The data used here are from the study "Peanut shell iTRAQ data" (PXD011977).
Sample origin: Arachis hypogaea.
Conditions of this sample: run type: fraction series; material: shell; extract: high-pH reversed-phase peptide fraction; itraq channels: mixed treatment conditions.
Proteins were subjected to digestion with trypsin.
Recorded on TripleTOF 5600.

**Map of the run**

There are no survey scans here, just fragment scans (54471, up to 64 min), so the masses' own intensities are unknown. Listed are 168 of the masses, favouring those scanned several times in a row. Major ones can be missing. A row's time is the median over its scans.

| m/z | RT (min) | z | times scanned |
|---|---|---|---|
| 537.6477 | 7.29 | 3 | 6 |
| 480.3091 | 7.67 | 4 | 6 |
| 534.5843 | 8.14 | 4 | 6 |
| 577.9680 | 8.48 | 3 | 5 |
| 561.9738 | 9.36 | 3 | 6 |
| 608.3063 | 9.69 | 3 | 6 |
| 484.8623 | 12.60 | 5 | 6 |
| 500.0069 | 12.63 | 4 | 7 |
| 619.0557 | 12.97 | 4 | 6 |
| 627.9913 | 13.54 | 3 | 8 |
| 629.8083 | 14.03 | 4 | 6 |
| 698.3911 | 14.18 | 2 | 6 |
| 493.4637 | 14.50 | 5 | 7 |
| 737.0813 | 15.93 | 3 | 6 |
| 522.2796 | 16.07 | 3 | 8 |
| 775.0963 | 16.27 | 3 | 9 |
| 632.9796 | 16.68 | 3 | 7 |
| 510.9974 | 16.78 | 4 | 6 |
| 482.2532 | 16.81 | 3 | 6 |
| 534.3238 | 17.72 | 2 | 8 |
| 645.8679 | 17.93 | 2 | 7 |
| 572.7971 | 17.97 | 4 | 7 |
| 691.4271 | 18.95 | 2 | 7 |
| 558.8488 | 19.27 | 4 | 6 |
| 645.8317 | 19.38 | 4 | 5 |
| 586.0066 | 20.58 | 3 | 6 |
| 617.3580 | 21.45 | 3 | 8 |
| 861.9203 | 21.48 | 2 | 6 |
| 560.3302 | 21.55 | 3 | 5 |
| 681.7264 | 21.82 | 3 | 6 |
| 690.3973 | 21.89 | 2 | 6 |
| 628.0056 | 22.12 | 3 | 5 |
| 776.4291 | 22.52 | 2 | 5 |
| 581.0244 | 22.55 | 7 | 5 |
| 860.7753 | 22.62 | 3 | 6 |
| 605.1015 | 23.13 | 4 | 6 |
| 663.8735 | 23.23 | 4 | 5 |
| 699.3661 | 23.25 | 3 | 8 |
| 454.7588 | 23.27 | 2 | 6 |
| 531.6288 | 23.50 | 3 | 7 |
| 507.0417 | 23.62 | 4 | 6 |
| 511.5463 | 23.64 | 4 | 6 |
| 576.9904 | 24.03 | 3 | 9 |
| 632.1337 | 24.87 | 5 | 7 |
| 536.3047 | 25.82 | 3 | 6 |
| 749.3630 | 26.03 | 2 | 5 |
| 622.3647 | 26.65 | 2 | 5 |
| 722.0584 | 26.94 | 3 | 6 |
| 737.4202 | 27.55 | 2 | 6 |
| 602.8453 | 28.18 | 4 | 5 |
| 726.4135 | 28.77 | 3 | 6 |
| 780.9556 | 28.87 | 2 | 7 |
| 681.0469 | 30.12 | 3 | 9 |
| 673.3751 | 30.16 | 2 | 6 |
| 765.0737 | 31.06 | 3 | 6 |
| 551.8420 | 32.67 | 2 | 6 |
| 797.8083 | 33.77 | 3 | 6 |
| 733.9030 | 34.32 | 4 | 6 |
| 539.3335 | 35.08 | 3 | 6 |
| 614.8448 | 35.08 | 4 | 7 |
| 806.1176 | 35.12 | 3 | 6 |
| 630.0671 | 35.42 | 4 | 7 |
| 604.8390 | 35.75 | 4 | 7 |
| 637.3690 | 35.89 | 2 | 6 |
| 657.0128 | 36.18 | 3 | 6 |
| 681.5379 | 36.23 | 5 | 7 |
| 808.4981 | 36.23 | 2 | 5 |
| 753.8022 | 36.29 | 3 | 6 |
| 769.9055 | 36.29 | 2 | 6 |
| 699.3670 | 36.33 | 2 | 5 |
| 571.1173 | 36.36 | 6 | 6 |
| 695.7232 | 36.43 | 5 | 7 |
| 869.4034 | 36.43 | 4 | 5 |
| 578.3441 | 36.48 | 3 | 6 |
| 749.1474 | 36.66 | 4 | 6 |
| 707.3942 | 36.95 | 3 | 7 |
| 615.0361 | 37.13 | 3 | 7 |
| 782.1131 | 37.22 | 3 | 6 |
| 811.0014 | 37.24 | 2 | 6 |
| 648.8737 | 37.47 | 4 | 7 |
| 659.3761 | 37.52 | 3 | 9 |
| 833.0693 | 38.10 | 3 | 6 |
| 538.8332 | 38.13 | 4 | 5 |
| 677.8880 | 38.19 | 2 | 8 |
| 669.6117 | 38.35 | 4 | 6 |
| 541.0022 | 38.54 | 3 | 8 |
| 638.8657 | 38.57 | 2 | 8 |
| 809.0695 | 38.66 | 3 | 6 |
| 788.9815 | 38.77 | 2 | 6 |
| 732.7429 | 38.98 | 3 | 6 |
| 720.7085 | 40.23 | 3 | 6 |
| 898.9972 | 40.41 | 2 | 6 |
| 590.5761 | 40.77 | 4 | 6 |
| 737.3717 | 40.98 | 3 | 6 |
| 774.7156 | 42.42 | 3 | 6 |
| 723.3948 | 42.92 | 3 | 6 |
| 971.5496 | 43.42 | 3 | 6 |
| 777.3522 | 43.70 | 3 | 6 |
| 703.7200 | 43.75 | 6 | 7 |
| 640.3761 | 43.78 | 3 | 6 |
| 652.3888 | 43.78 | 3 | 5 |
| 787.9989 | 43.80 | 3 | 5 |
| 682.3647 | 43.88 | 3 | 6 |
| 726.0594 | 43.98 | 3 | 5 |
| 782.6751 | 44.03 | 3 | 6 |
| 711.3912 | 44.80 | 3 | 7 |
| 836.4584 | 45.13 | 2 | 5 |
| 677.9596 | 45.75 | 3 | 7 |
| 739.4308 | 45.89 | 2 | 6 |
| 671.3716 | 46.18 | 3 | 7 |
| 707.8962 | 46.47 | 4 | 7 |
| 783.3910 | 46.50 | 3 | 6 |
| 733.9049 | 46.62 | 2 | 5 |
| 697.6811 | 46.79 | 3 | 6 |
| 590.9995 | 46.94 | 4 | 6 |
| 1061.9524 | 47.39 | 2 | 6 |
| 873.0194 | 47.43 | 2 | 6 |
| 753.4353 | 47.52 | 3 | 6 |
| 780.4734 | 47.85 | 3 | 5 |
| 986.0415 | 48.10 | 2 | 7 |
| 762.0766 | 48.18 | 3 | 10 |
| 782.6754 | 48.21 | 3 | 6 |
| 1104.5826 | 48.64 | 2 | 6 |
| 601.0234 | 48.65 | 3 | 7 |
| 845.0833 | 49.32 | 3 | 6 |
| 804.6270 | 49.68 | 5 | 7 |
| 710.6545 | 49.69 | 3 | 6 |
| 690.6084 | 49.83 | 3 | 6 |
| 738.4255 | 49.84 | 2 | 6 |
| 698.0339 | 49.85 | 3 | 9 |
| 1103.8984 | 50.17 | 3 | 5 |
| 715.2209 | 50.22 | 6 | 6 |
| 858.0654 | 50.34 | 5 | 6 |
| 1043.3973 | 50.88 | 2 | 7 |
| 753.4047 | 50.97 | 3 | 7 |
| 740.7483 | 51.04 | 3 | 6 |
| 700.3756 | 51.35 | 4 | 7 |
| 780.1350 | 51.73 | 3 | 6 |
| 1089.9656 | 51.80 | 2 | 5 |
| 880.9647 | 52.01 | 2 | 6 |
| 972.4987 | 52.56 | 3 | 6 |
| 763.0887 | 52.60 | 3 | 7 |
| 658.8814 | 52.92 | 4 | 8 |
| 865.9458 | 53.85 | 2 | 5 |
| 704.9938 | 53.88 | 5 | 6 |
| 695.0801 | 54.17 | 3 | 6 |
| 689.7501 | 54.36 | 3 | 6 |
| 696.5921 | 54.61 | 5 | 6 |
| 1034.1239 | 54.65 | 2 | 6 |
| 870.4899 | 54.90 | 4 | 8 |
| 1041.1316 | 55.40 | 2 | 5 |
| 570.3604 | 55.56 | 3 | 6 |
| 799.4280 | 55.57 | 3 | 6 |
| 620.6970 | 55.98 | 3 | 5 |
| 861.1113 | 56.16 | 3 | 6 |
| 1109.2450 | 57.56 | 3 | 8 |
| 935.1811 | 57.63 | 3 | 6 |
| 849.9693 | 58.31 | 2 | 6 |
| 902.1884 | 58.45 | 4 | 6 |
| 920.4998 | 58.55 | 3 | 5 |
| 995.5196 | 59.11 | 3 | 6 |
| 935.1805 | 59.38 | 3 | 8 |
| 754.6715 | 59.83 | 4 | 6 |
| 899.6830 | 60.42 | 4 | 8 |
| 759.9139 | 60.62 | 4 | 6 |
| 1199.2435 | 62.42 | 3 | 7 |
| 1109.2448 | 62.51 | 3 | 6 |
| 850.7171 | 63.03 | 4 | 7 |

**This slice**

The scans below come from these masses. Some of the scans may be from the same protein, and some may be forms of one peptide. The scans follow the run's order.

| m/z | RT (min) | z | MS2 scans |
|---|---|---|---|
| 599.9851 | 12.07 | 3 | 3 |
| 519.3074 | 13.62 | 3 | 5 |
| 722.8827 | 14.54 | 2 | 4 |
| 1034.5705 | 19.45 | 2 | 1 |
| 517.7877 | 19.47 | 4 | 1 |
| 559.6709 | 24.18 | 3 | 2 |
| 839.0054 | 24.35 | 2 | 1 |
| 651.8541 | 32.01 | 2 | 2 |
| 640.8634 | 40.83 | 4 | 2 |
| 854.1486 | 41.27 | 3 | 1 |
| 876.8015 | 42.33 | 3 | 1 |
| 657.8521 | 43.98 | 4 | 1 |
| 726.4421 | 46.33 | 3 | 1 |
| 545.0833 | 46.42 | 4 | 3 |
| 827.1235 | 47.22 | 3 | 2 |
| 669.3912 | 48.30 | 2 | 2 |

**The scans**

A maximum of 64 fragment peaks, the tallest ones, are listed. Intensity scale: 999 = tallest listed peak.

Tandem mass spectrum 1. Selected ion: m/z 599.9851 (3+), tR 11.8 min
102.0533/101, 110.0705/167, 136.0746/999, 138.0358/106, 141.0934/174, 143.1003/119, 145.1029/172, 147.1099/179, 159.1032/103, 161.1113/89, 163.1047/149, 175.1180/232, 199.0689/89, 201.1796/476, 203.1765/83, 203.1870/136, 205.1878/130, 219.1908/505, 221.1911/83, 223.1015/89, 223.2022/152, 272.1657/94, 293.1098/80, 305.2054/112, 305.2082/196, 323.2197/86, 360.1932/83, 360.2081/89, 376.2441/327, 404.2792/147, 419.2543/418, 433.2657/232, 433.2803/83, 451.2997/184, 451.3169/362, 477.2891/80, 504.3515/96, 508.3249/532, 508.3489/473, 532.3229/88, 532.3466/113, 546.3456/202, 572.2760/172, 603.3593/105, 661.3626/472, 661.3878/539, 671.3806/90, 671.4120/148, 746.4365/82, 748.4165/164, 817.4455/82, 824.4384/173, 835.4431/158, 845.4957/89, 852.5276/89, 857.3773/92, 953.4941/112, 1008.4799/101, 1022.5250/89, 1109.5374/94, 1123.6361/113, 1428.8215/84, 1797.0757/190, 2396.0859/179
Assignment: (itraq8)-AGIDYESSYGK(itraq8)
Assignment confidence: secure
Competing matches: none close
From: Zinc finger CCCH domain-containing protein (Ahy_B02g059375, A0A445AGQ0)
Matched peaks: 451.3169 -> y1 | 508.3489 -> y2 | 671.4120 -> y3 | 376.2441 -> b1 | 433.2657 -> b2 | 546.3456 -> b3 | 661.3878 -> b4 | 824.4384 -> b5 | 953.4941 -> b6 | 1022.5250 -> b7-H2O | 1109.5374 -> b8-H2O | 102.0533 -> Imm-E | 136.0746 -> Imm-Y

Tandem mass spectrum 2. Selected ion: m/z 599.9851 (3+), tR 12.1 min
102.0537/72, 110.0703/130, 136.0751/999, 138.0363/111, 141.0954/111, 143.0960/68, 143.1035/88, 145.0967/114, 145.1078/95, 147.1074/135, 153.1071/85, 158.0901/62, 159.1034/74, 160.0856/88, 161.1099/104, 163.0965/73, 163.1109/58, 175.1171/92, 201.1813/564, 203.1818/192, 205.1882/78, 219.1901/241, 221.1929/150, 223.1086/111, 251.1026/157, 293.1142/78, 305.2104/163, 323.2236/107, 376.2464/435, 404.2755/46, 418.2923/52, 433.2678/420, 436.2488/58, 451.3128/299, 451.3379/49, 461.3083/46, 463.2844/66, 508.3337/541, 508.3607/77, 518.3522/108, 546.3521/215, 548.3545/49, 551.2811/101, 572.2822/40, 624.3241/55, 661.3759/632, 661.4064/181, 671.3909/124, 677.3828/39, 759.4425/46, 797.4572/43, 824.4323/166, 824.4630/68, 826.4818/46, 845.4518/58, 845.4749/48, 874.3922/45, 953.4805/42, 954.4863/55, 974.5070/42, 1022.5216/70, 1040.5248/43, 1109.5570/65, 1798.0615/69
The same precursor as scan 1 and at about the same time. Shared peaks include that scan's b1, b2, b3, b4, b5, b6 and y1.
Assignment: (itraq8)-AGIDYESSYGK(itraq8)
Assignment confidence: secure
Competing matches: none close
From: Zinc finger CCCH domain-containing protein (Ahy_B02g059375, A0A445AGQ0)
Matched peaks: 451.3128 -> y1 | 508.3337 -> y2 | 671.3909 -> y3 | 845.4749 -> y5 | 974.5070 -> y6 | 376.2464 -> b1 | 433.2678 -> b2 | 546.3521 -> b3 | 661.3759 -> b4 | 824.4323 -> b5 | 953.4805 -> b6 | 1040.5248 -> b7 | 1022.5216 -> b7-H2O | 518.3522 -> a3 | 251.1026 -> int. SY | 102.0537 -> Imm-E | 136.0751 -> Imm-Y | 305.2104 -> tag ion

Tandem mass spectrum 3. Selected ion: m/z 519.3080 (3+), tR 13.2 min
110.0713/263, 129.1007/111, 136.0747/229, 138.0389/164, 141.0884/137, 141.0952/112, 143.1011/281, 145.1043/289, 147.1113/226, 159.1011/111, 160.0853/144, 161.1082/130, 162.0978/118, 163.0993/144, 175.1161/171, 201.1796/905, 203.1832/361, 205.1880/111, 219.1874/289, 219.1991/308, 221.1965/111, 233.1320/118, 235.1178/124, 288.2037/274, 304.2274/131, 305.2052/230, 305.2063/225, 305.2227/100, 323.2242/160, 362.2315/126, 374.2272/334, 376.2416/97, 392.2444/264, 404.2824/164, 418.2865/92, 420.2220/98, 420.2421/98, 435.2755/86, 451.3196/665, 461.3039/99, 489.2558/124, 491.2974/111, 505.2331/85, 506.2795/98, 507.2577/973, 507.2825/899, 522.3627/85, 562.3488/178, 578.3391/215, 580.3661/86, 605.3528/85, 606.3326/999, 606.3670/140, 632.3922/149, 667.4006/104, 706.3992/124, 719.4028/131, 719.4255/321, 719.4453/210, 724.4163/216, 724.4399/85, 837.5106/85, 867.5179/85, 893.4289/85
Assignment: (itraq8)-SDVILGSEK(itraq8)
Assignment confidence: secure
Competing matches: none close
From: Dolichyl-diphosphooligosaccharide--protein glycosyltransferase 48 kDa subunit (Ahy_B03g068147, A0A445A8R7)
Matched peaks: 451.3196 -> y1 | 580.3661 -> y2 | 667.4006 -> y3 | 724.4163 -> y4 | 837.5106 -> y5 | 392.2444 -> b1 | 606.3326 -> b3 | 719.4255 -> b4 | 562.3488 -> y2-H2O | 706.3992 -> y4-H2O | 489.2558 -> b2-H2O | 578.3391 -> a3

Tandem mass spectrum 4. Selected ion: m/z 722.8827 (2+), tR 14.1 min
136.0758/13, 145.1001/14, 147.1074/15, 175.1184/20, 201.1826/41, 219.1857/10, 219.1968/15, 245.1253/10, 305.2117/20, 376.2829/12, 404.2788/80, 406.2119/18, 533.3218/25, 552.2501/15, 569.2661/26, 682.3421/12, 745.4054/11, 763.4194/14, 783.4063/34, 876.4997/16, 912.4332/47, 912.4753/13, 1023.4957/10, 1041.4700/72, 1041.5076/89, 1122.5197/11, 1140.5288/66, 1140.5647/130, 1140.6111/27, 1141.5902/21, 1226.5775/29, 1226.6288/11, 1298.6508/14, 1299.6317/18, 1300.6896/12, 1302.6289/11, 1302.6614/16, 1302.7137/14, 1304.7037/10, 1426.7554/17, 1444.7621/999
Assignment: (itraq8)-VEETLYGSSR
Assignment confidence: secure
Competing matches: none close
From: Sedoheptulose-1,7-bisphosphatase, chloroplastic (Ahy_A07g032659, A0A445C7I8)
Matched peaks: 175.1184 -> y1 | 406.2119 -> y4 | 569.2661 -> y5 | 682.3421 -> y6 | 783.4063 -> y7 | 912.4332 -> y8 | 1041.4700 -> y9 | 404.2788 -> b1 | 533.3218 -> b2 | 763.4194 -> b4 | 876.4997 -> b5 | 245.1253 -> y2-NH3 | 552.2501 -> y5-NH3 | 745.4054 -> b4-H2O | 376.2829 -> a1 | 1444.7621 -> p | 136.0758 -> Imm-Y | 305.2117 -> tag ion

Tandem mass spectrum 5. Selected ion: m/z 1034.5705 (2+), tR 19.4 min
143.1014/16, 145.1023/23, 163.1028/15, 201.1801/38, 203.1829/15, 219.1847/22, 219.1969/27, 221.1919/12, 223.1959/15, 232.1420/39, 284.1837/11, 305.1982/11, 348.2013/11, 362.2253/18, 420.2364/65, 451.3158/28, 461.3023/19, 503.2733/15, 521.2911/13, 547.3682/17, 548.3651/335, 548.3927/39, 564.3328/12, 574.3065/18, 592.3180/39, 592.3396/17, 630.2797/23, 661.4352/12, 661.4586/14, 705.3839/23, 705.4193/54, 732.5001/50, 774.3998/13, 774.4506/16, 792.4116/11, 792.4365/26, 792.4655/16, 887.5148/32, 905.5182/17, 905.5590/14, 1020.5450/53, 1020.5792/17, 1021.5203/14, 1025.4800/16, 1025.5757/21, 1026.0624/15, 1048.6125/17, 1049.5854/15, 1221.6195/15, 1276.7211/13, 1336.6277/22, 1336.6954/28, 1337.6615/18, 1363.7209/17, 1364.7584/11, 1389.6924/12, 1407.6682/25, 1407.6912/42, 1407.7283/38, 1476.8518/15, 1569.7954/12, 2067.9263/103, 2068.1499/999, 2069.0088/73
Assignment: (itraq8)-DTALSIDSNDAIPK(itraq8)
Assignment confidence: secure
Competing matches: none close
From: Zinc finger CCCH domain-containing protein (Ahy_B02g059375, A0A445AGQ0)
Matched peaks: 451.3158 -> y1 | 548.3651 -> y2 | 661.4586 -> y3 | 732.5001 -> y4 | 1048.6125 -> y7 | 1276.7211 -> y9 | 1363.7209 -> y10 | 420.2364 -> b1 | 521.2911 -> b2 | 592.3180 -> b3 | 705.4193 -> b4 | 792.4365 -> b5 | 905.5182 -> b6 | 1020.5450 -> b7 | 1221.6195 -> b9 | 1336.6277 -> b10 | 1407.6912 -> b11 | 503.2733 -> b2-H2O | 574.3065 -> b3-H2O | 887.5148 -> b6-H2O | 1389.6924 -> b11-H2O | 564.3328 -> a3 | 1025.5757 -> p-H2O++ | 1026.0624 -> p-NH3++

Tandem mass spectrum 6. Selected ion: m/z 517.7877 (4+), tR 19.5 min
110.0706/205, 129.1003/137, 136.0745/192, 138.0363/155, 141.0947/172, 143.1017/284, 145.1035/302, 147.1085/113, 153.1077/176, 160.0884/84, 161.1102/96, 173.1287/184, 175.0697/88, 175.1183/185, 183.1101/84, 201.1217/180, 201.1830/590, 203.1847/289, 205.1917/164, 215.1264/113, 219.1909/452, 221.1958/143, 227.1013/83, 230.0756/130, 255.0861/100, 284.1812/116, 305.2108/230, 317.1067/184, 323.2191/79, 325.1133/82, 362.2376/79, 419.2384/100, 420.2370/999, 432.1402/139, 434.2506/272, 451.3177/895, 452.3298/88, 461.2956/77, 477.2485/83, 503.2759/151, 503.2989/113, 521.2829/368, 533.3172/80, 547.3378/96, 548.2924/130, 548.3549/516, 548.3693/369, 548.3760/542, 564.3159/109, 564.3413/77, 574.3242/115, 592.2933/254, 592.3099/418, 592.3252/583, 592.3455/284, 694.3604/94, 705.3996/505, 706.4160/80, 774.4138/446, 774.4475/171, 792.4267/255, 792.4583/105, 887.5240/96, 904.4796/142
The same neutral mass as scan 5, in a different charge state and at about the same time. Shared peaks include that scan's b1, b2, b3, b5, y1 and y2.
Assignment: (itraq8)-DTALSIDSNDAIPK(itraq8)
Assignment confidence: secure
Competing matches: none close
From: Zinc finger CCCH domain-containing protein (Ahy_B02g059375, A0A445AGQ0)
Matched peaks: 451.3177 -> y1 | 548.3693 -> y2 | 774.4475 -> y12++ | 420.2370 -> b1 | 521.2829 -> b2 | 592.3252 -> b3 | 705.3996 -> b4 | 792.4267 -> b5 | 503.2759 -> b2-H2O | 574.3242 -> b3-H2O | 887.5240 -> b6-H2O | 317.1067 -> int. DSN | 305.2108 -> tag ion

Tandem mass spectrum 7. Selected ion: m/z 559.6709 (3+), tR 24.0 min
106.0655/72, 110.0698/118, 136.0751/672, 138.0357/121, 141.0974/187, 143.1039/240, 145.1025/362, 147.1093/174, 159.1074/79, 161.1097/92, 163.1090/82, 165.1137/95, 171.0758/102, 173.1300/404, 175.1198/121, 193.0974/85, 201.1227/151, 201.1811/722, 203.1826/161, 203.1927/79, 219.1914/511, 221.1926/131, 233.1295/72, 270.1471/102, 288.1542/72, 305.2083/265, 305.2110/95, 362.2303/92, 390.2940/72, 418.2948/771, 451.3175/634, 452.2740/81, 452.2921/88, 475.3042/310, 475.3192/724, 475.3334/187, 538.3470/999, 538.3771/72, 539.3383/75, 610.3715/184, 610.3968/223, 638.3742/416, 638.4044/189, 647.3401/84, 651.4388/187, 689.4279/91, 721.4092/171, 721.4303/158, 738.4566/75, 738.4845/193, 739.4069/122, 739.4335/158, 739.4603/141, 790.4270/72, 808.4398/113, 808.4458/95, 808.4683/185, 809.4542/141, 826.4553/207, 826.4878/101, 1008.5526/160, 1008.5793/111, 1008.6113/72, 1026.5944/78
Assignment: (itraq8)-LGYTSLSLSK(itraq8)
Assignment confidence: secure
Competing matches: none close
From: Dolichyl-diphosphooligosaccharide--protein glycosyltransferase 48 kDa subunit (Ahy_B03g068147, A0A445A8R7)
Matched peaks: 451.3175 -> y1 | 538.3470 -> y2 | 651.4388 -> y3 | 738.4566 -> y4 | 418.2948 -> b1 | 475.3192 -> b2 | 638.3742 -> b3 | 739.4335 -> b4 | 826.4553 -> b5 | 1026.5944 -> b7 | 721.4303 -> y4-NH3 | 721.4092 -> b4-H2O | 808.4458 -> b5-H2O | 1008.5793 -> b7-H2O | 390.2940 -> a1 | 610.3968 -> a3 | 201.1227 -> int. SL | 288.1542 -> int. SLS | 136.0751 -> Imm-Y | 305.2110 -> tag ion

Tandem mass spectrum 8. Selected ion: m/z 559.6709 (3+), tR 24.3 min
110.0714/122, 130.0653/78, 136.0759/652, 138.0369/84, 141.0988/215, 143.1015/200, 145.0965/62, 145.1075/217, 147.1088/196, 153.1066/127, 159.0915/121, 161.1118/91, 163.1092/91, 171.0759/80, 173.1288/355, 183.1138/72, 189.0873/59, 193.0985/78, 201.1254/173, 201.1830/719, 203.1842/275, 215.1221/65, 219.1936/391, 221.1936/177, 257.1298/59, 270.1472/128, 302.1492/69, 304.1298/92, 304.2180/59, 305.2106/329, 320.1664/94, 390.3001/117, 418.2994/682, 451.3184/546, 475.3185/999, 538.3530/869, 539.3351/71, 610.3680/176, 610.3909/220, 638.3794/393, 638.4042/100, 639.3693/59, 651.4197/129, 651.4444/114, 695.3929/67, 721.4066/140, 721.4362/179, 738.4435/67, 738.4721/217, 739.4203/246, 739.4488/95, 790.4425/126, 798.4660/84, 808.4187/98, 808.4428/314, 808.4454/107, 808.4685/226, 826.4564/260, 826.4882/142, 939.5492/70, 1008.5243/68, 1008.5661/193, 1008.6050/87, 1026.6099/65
The same precursor as scan 7 and at about the same time. Recurring here: that scan's b2, b3, b4, b5, y1, y2, y3 and y4.
Assignment: (itraq8)-LGYTSLSLSK(itraq8)
Assignment confidence: secure
Competing matches: none close
From: Dolichyl-diphosphooligosaccharide--protein glycosyltransferase 48 kDa subunit (Ahy_B03g068147, A0A445A8R7)
Matched peaks: 451.3184 -> y1 | 538.3530 -> y2 | 651.4444 -> y3 | 738.4721 -> y4 | 418.2994 -> b1 | 475.3185 -> b2 | 638.3794 -> b3 | 739.4203 -> b4 | 826.4564 -> b5 | 939.5492 -> b6 | 721.4362 -> y4-NH3 | 721.4066 -> b4-H2O | 808.4454 -> b5-H2O | 1008.5661 -> b7-H2O | 390.3001 -> a1 | 610.3909 -> a3 | 798.4660 -> a5 | 171.0759 -> int. TS-H2O | 173.1288 -> int. SL-CO | 183.1138 -> int. SL-H2O | 189.0873 -> int. TS | 201.1254 -> int. SL | 136.0759 -> Imm-Y | 305.2106 -> tag ion

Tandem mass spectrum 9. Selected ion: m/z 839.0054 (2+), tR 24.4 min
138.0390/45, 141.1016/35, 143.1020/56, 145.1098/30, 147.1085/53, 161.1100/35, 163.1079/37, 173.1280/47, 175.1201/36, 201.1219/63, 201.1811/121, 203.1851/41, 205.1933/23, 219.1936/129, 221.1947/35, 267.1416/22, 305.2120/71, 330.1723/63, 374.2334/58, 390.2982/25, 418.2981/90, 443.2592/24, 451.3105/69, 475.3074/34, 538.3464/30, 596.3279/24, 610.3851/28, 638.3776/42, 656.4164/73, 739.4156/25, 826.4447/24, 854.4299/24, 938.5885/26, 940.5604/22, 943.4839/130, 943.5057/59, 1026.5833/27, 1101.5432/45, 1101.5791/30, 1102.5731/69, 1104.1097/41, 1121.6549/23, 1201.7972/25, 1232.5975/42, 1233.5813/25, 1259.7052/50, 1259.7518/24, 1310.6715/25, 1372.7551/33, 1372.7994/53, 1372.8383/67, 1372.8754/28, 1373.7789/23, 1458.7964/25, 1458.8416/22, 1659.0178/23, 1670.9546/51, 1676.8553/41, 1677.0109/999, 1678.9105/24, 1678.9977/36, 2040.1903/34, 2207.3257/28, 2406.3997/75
Same neutral mass as scan 7, at another charge and at about the same time. The peaks in common include that scan's b1, b2, b3, b5, b7, y1 and y2.
Assignment: (itraq8)-LGYTSLSLSK(itraq8)
Assignment confidence: probable
Competing matches: none close
From: Dolichyl-diphosphooligosaccharide--protein glycosyltransferase 48 kDa subunit (Ahy_B03g068147, A0A445A8R7)
Matched peaks: 451.3105 -> y1 | 538.3464 -> y2 | 938.5885 -> y6 | 1259.7052 -> y9 | 418.2981 -> b1 | 475.3074 -> b2 | 638.3776 -> b3 | 739.4156 -> b4 | 826.4447 -> b5 | 1026.5833 -> b7 | 1121.6549 -> b8-H2O | 390.2982 -> a1 | 610.3851 -> a3 | 305.2120 -> tag ion

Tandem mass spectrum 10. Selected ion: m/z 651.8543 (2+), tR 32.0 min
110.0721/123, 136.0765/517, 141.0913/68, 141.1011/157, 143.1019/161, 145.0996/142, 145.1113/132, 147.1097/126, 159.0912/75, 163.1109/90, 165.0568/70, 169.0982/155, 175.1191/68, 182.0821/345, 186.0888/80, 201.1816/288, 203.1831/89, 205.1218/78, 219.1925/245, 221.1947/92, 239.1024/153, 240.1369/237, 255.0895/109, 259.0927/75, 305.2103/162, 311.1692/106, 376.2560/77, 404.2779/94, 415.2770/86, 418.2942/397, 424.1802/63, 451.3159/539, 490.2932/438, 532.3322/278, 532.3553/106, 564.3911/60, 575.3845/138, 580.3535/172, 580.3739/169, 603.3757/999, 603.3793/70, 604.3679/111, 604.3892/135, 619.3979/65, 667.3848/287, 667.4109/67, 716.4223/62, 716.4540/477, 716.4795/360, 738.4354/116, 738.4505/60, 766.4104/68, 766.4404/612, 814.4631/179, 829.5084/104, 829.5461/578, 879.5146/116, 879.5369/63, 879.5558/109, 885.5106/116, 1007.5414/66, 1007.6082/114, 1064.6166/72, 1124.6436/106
Assignment: (itraq8)-LNAYIQGGY
Assignment confidence: secure
Competing matches: none close
From: CBS domain-containing protein (Ahy_B07g087366, A0A444YBV0)
Matched peaks: 182.0821 -> y1 | 239.1024 -> y2 | 424.1802 -> y4 | 418.2942 -> b1 | 532.3322 -> b2 | 603.3757 -> b3 | 766.4404 -> b4 | 879.5146 -> b5 | 1064.6166 -> b7 | 575.3845 -> a3 | 136.0765 -> Imm-Y | 305.2103 -> tag ion

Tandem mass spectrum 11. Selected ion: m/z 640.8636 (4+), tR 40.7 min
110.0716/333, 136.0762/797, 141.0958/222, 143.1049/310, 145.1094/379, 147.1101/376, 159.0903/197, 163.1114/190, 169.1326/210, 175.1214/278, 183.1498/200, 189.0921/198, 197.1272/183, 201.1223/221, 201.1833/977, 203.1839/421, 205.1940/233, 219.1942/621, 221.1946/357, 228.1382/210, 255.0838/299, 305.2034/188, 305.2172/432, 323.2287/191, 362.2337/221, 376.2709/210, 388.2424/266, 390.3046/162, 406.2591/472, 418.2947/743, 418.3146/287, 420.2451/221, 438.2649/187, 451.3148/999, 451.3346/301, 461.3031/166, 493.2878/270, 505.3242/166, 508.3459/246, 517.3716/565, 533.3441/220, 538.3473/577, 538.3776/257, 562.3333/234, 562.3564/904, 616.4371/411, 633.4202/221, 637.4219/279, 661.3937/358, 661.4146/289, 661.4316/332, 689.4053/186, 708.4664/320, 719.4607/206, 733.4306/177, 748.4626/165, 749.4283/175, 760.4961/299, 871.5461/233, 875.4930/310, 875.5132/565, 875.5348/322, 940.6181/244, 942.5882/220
Assignment: (itraq8)-TVGVVDLGGASVQMAYAVSK(itraq8)
Assignment confidence: secure
Competing matches: none close
From: Apyrase (Ahy_A06g029303, A0A445CT07)
Matched peaks: 451.3148 -> y1 | 538.3473 -> y2 | 637.4219 -> y3 | 708.4664 -> y4 | 406.2591 -> b1 | 505.3242 -> b2 | 562.3564 -> b3 | 661.4146 -> b4 | 760.4961 -> b5 | 875.5132 -> b6 | 633.4202 -> a4 | 136.0762 -> Imm-Y

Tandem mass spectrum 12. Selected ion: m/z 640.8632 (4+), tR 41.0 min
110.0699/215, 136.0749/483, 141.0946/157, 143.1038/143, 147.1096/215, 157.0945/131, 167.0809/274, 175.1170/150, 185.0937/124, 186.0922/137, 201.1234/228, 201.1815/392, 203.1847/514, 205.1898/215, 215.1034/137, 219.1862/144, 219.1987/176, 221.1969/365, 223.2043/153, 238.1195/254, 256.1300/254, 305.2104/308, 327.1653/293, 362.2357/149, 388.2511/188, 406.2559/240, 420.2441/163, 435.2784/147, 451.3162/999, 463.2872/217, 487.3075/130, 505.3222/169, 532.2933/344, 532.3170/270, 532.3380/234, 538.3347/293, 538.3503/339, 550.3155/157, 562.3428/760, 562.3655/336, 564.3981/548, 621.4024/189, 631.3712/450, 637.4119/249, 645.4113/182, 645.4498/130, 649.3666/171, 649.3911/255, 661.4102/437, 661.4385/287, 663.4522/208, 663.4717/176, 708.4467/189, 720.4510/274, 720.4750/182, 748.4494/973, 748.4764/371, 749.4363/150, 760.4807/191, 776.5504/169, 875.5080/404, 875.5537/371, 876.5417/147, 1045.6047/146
Same precursor as scan 11 and at about the same time. Shared peaks include that scan's b2, b3, b4, b5, b6, y1, y2 and y3.
Assignment: (itraq8)-TVGVVDLGGASVQMAYAVSK(itraq8)
Assignment confidence: secure
Competing matches: none close
From: Apyrase (Ahy_A06g029303, A0A445CT07)
Matched peaks: 451.3162 -> y1 | 538.3503 -> y2 | 637.4119 -> y3 | 708.4467 -> y4 | 406.2559 -> b1 | 505.3222 -> b2 | 562.3428 -> b3 | 661.4102 -> b4 | 760.4807 -> b5 | 875.5080 -> b6 | 1045.6047 -> b8 | 487.3075 -> b2-H2O | 136.0749 -> Imm-Y | 305.2104 -> tag ion

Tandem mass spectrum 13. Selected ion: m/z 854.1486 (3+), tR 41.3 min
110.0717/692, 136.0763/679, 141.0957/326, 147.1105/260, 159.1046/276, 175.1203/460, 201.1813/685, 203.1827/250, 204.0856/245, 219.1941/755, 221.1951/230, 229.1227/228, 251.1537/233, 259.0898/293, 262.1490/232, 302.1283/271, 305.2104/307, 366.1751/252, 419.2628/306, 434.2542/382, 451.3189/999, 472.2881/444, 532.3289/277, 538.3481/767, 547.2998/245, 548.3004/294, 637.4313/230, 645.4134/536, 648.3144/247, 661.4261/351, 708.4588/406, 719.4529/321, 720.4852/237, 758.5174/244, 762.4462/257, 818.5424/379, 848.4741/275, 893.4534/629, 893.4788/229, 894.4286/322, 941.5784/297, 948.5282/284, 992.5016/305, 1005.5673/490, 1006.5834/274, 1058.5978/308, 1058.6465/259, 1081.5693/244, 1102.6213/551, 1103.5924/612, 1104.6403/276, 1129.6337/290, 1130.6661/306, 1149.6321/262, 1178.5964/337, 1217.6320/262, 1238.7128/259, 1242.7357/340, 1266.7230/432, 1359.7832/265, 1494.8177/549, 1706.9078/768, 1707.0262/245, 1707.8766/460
The same neutral mass as scan 12, at another charge and at about the same time. The peaks in common include scan 12's b4, y1, y2 and y4.
Assignment: (itraq8)-TVGVVDLGGASVQMAYAVSK(itraq8)
Assignment confidence: probable
Competing matches: none close
From: Apyrase (Ahy_A06g029303, A0A445CT07)
Matched peaks: 451.3189 -> y1 | 538.3481 -> y2 | 637.4313 -> y3 | 708.4588 -> y4 | 661.4261 -> b4 | 1102.6213 -> b9 | 1359.7832 -> b12 | 848.4741 -> p-NH3+++ | 136.0763 -> Imm-Y

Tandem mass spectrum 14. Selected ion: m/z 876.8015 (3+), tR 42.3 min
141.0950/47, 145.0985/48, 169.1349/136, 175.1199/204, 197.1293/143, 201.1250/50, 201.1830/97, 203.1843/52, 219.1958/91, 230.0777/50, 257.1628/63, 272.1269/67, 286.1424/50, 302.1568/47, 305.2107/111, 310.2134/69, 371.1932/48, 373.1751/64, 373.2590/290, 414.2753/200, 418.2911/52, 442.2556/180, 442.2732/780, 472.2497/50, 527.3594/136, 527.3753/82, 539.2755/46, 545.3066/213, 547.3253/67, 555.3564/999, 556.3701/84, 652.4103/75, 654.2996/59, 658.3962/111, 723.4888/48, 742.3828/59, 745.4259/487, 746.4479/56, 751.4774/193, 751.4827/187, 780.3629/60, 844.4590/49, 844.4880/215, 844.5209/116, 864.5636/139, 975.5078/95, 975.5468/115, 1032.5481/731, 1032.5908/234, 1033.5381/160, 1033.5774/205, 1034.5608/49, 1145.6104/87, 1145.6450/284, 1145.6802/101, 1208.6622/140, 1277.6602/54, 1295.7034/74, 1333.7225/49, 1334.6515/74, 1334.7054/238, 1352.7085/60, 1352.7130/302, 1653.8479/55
Assignment: (itraq8)-HIPVINDDSGMIGMVSIGDVVR
Assignment confidence: secure
Competing matches: none close
From: CBS domain-containing protein (Ahy_B07g087366, A0A444YBV0)
Matched peaks: 175.1199 -> y1 | 373.2590 -> y3 | 545.3066 -> y5 | 658.3962 -> y6 | 745.4259 -> y7 | 844.4880 -> y8 | 975.5468 -> y9 | 1032.5481 -> y10 | 1145.6450 -> y11 | 1333.7225 -> y13 | 442.2732 -> b1 | 555.3564 -> b2 | 652.4103 -> b3 | 751.4774 -> b4 | 864.5636 -> b5 | 547.3253 -> b7++ | 1208.6622 -> b8 | 1295.7034 -> b9 | 1352.7130 -> b10 | 742.3828 -> b11++ | 1653.8479 -> b13 | 257.1628 -> y2-NH3 | 1277.6602 -> b9-H2O | 1334.7054 -> b10-H2O | 1033.5381 -> b17-H2O++ | 414.2753 -> a1 | 527.3594 -> a2 | 723.4888 -> a4 | 169.1349 -> int. PV-CO | 197.1293 -> int. PV | 201.1250 -> int. SI | 230.0777 -> int. ND | 272.1269 -> int. GDV | 286.1424 -> int. IGD | 302.1568 -> int. GMI | 310.2134 -> int. IPV | 371.1932 -> int. GDVV | 373.1751 -> int. SIGD

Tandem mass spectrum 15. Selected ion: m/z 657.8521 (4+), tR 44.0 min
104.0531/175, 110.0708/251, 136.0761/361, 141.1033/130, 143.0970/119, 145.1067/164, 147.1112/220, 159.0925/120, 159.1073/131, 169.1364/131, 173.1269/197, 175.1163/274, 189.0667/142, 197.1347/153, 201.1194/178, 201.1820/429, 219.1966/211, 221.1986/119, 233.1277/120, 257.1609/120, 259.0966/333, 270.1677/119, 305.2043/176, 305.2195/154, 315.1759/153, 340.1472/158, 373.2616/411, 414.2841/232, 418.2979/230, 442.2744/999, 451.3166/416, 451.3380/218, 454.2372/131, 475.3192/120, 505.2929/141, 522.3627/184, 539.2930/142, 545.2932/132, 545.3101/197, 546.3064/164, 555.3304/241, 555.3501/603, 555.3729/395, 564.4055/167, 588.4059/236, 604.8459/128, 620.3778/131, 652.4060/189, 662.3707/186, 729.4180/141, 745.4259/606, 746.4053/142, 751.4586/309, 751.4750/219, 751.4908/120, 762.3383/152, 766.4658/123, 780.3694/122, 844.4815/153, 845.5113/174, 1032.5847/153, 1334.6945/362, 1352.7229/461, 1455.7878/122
Same neutral mass as scan 14, at another charge, but 2 min later. The peaks in common include scan 14's b3, b4, b10, y1, y3, y5, y7 and y8.
Assignment: (itraq8)-HIPVINDDSGMIGMVSIGDVVR
Assignment confidence: probable
Competing matches: none close
From: CBS domain-containing protein (Ahy_B07g087366, A0A444YBV0)
Matched peaks: 175.1163 -> y1 | 373.2616 -> y3 | 545.3101 -> y5 | 745.4259 -> y7 | 844.4815 -> y8 | 442.2744 -> b1 | 555.3501 -> b2 | 652.4060 -> b3 | 751.4750 -> b4 | 1352.7229 -> b10 | 257.1609 -> y2-NH3 | 1334.6945 -> b10-H2O | 414.2841 -> a1 | 104.0531 -> Imm-M | 110.0708 -> Imm-H

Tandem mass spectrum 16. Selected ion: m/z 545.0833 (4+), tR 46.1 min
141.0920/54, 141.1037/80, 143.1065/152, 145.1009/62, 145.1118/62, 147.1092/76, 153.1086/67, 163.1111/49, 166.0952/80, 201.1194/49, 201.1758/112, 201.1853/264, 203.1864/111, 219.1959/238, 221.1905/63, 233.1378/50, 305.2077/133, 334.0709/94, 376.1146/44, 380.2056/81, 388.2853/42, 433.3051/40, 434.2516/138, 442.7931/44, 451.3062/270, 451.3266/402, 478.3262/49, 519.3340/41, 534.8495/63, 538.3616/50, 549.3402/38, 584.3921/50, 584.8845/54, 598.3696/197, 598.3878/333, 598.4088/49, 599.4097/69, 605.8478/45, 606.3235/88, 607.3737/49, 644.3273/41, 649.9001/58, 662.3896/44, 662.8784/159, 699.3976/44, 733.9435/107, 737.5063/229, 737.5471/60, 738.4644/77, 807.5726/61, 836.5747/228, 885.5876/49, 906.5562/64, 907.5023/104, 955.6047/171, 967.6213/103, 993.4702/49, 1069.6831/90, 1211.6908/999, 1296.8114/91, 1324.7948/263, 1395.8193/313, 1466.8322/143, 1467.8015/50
Assignment: (itraq8)-K(itraq8)VMEDIAAIFK(itraq8)
Assignment confidence: secure
Competing matches: none close
From: NADH:ubiquinone reductase (non-electrogenic) (Ahy_A02g005816, A0A445E8H6)
Matched peaks: 451.3266 -> y1 | 598.3878 -> y2 | 605.8478 -> y8++ | 737.5063 -> b1 | 836.5747 -> b2 | 967.6213 -> b3 | 1211.6908 -> b5 | 1324.7948 -> b6 | 662.8784 -> b6++ | 1395.8193 -> b7 | 1466.8322 -> b8 | 433.3051 -> y1-H2O | 376.1146 -> int. MED

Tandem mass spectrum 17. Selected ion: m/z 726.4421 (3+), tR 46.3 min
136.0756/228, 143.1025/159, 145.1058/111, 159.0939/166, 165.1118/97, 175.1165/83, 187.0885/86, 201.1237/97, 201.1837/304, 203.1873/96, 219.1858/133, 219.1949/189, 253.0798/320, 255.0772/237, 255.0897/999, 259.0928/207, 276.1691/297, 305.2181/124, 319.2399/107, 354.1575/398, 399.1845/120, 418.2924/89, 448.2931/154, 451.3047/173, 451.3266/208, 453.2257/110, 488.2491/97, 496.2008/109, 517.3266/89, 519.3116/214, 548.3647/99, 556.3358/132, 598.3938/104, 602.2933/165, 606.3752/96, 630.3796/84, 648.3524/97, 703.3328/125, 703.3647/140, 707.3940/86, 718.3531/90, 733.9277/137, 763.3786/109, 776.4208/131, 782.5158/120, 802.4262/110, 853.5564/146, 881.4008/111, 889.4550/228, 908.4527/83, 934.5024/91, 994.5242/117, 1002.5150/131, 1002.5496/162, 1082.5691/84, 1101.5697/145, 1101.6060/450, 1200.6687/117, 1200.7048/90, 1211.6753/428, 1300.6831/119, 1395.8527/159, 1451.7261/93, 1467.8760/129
Same neutral mass as scan 16, at another charge and at about the same time. Shared peaks include that scan's b5, y1 and y2.
Assignment: (itraq8)-K(itraq8)VMEDIAAIFK(itraq8)
Assignment confidence: probable
Competing matches: none close
From: NADH:ubiquinone reductase (non-electrogenic) (Ahy_A02g005816, A0A445E8H6)
Matched peaks: 451.3266 -> y1 | 598.3938 -> y2 | 782.5158 -> y4 | 853.5564 -> y5 | 1211.6753 -> b5 | 1395.8527 -> b7 | 733.9277 -> b8++ | 305.2181 -> tag ion

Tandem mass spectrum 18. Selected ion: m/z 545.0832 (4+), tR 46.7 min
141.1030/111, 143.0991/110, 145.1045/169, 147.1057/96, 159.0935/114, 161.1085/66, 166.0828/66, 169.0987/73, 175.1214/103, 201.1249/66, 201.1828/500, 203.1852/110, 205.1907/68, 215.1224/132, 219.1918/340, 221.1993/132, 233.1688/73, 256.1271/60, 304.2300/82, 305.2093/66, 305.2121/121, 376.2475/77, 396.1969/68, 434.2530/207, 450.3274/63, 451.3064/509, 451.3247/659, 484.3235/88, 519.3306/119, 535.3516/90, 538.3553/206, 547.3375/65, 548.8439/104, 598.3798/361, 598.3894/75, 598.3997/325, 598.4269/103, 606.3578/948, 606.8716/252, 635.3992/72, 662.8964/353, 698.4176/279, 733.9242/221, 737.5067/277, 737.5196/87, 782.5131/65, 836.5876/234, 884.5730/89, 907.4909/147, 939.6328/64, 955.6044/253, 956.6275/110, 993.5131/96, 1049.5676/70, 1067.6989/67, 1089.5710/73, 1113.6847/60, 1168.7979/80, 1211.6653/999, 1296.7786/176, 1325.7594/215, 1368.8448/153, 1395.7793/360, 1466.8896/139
Same precursor as scan 16. Shared peaks include that scan's b1, b2, y1 and y2.
Assignment: (itraq8)-K(itraq8)VMEDIAAIFK(itraq8)
Assignment confidence: secure
Competing matches: none close
From: NADH:ubiquinone reductase (non-electrogenic) (Ahy_A02g005816, A0A445E8H6)
Matched peaks: 451.3247 -> y1 | 598.3894 -> y2 | 782.5131 -> y4 | 737.5067 -> b1 | 836.5876 -> b2 | 484.3235 -> b3++ | 548.8439 -> b4++ | 606.3578 -> b5++ | 662.8964 -> b6++ | 698.4176 -> b7++ | 1466.8896 -> b8 | 733.9242 -> b8++ | 939.6328 -> a3

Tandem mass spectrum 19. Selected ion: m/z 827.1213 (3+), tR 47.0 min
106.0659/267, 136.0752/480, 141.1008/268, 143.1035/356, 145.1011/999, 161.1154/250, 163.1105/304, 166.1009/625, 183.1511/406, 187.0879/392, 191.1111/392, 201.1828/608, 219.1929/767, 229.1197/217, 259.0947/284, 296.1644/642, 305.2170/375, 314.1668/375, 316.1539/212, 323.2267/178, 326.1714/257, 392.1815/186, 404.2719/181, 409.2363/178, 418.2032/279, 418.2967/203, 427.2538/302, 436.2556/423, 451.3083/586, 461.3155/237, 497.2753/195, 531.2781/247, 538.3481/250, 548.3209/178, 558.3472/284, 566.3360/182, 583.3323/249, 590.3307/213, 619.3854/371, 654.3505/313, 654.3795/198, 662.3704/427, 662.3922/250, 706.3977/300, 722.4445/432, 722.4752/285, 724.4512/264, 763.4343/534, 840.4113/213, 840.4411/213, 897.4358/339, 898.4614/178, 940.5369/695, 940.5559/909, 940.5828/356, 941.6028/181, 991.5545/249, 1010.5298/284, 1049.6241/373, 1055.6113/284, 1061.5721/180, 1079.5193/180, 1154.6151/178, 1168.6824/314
Assignment: (itraq8)-MFAADGLSFSVPIDSVSK(itraq8)
Assignment confidence: probable
Competing matches: none close
From: PDZ domain-containing protein (Ahy_A06g027384, A0A445CNG7)
Matched peaks: 538.3481 -> y2 | 724.4512 -> y4 | 1049.6241 -> y7 | 436.2556 -> b1 | 583.3323 -> b2 | 654.3505 -> b3 | 840.4113 -> b5 | 897.4358 -> b6 | 1010.5298 -> b7 | 566.3360 -> y8-NH3++

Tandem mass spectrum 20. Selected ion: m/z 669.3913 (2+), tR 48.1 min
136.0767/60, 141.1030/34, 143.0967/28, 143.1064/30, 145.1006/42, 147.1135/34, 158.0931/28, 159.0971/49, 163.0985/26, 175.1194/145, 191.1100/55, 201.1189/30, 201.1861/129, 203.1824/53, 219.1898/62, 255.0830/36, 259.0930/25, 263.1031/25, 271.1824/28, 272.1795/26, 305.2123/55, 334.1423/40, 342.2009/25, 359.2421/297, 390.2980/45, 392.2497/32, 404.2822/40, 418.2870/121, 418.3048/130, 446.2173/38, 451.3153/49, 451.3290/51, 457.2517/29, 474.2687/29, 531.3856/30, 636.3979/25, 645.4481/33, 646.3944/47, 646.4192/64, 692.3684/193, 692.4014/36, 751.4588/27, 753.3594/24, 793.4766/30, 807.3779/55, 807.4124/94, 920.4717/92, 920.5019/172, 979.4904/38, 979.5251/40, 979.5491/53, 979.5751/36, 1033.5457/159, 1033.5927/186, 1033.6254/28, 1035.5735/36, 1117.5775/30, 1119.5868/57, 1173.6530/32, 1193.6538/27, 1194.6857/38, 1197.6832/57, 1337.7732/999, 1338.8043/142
Assignment: (itraq8)-LIDFADALR
Assignment confidence: secure
Competing matches: none close
From: Conserved oligomeric Golgi complex subunit 3 (Ahy_A01g001763, A0A445EPF7)
Matched peaks: 175.1194 -> y1 | 359.2421 -> y3 | 474.2687 -> y4 | 692.3684 -> y6 | 807.4124 -> y7 | 920.4717 -> y8 | 418.3048 -> b1 | 531.3856 -> b2 | 646.4192 -> b3 | 793.4766 -> b4 | 979.5491 -> b6 | 158.0931 -> y1-NH3 | 271.1824 -> y2-NH3 | 457.2517 -> y4-NH3 | 390.2980 -> a1 | 1337.7732 -> p | 334.1423 -> int. DFA | 305.2123 -> tag ion

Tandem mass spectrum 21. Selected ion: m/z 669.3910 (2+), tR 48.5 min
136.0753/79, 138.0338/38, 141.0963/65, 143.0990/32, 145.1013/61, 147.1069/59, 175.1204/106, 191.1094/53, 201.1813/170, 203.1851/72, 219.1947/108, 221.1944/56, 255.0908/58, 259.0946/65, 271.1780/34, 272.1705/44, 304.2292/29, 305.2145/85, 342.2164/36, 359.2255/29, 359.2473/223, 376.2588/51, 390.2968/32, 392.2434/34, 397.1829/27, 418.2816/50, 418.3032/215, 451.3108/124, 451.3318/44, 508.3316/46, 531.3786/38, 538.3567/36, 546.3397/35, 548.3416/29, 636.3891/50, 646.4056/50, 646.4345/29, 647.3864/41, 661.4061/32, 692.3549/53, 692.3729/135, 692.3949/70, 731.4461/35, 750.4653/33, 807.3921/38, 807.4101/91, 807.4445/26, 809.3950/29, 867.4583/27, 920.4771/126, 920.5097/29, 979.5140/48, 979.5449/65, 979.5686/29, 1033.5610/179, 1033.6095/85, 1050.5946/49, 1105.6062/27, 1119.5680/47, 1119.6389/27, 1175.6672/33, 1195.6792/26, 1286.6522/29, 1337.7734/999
Same precursor as scan 20 and at about the same time. Shared peaks include that scan's b1, b2, b3, b6, y1, y3, y6 and y8.
Assignment: (itraq8)-LIDFADALR
Assignment confidence: secure
Competing matches: none close
From: Conserved oligomeric Golgi complex subunit 3 (Ahy_A01g001763, A0A445EPF7)
Matched peaks: 175.1204 -> y1 | 359.2473 -> y3 | 692.3729 -> y6 | 807.3921 -> y7 | 920.4771 -> y8 | 418.3032 -> b1 | 531.3786 -> b2 | 646.4056 -> b3 | 979.5449 -> b6 | 1050.5946 -> b7 | 271.1780 -> y2-NH3 | 342.2164 -> y3-NH3 | 390.2968 -> a1 | 1337.7734 -> p | 305.2145 -> tag ion

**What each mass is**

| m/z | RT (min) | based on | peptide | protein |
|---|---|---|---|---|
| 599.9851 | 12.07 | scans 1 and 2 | (itraq8)-AGIDYESSYGK(itraq8) | Zinc finger CCCH domain-containing protein (A0A445AGQ0) |
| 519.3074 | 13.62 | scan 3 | (itraq8)-SDVILGSEK(itraq8) | Dolichyl-diphosphooligosaccharide--protein glycosyltransferase 48 kDa subunit (A0A445A8R7) |
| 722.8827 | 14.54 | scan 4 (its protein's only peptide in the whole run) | (itraq8)-VEETLYGSSR | Sedoheptulose-1,7-bisphosphatase, chloroplastic (A0A445C7I8) (rests on one peptide) |
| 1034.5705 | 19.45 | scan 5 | (itraq8)-DTALSIDSNDAIPK(itraq8) | Zinc finger CCCH domain-containing protein (A0A445AGQ0) |
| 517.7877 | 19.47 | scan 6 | (itraq8)-DTALSIDSNDAIPK(itraq8) | Zinc finger CCCH domain-containing protein (A0A445AGQ0) |
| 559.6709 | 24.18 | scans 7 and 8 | (itraq8)-LGYTSLSLSK(itraq8) | Dolichyl-diphosphooligosaccharide--protein glycosyltransferase 48 kDa subunit (A0A445A8R7) |
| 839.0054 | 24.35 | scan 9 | (itraq8)-LGYTSLSLSK(itraq8) | Dolichyl-diphosphooligosaccharide--protein glycosyltransferase 48 kDa subunit (A0A445A8R7) |
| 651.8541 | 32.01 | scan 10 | (itraq8)-LNAYIQGGY | CBS domain-containing protein (A0A444YBV0) |
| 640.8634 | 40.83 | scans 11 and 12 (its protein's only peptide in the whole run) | (itraq8)-TVGVVDLGGASVQMAYAVSK(itraq8) | Apyrase (A0A445CT07) (rests on one peptide) |
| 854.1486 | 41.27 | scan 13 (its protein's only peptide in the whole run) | (itraq8)-TVGVVDLGGASVQMAYAVSK(itraq8) | Apyrase (A0A445CT07) (rests on one peptide) |
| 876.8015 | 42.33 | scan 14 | (itraq8)-HIPVINDDSGMIGMVSIGDVVR | CBS domain-containing protein (A0A444YBV0) |
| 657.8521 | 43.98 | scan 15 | (itraq8)-HIPVINDDSGMIGMVSIGDVVR | CBS domain-containing protein (A0A444YBV0) |
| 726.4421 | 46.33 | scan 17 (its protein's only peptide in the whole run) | (itraq8)-K(itraq8)VMEDIAAIFK(itraq8) | NADH:ubiquinone reductase (non-electrogenic) (A0A445E8H6) (rests on one peptide) |
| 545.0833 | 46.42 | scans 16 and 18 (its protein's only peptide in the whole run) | (itraq8)-K(itraq8)VMEDIAAIFK(itraq8) | NADH:ubiquinone reductase (non-electrogenic) (A0A445E8H6) (rests on one peptide) |
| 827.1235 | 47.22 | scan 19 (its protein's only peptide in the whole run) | (itraq8)-MFAADGLSFSVPIDSVSK(itraq8) | PDZ domain-containing protein (A0A445CNG7) (rests on one peptide) |
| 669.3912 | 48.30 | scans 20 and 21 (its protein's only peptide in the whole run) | (itraq8)-LIDFADALR | Conserved oligomeric Golgi complex subunit 3 (A0A445EPF7) (rests on one peptide) |

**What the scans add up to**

- Scans 1, 2, 5 and 6: 2 peptides of Zinc finger CCCH domain-containing protein (Ahy_B02g059375, A0A445AGQ0). These scans cover residues 97-110 and 128-138 of its 494 residues.
- Scans 3, 7, 8 and 9: 2 peptides of Dolichyl-diphosphooligosaccharide--protein glycosyltransferase 48 kDa subunit (Ahy_B03g068147, A0A445A8R7). These scans cover residues 166-174 and 381-390 of its 434 residues.
- Scans 10, 14 and 15: 2 peptides of CBS domain-containing protein (Ahy_B07g087366, A0A444YBV0). These scans cover residues 164-185 and 198-206 of its 206 residues.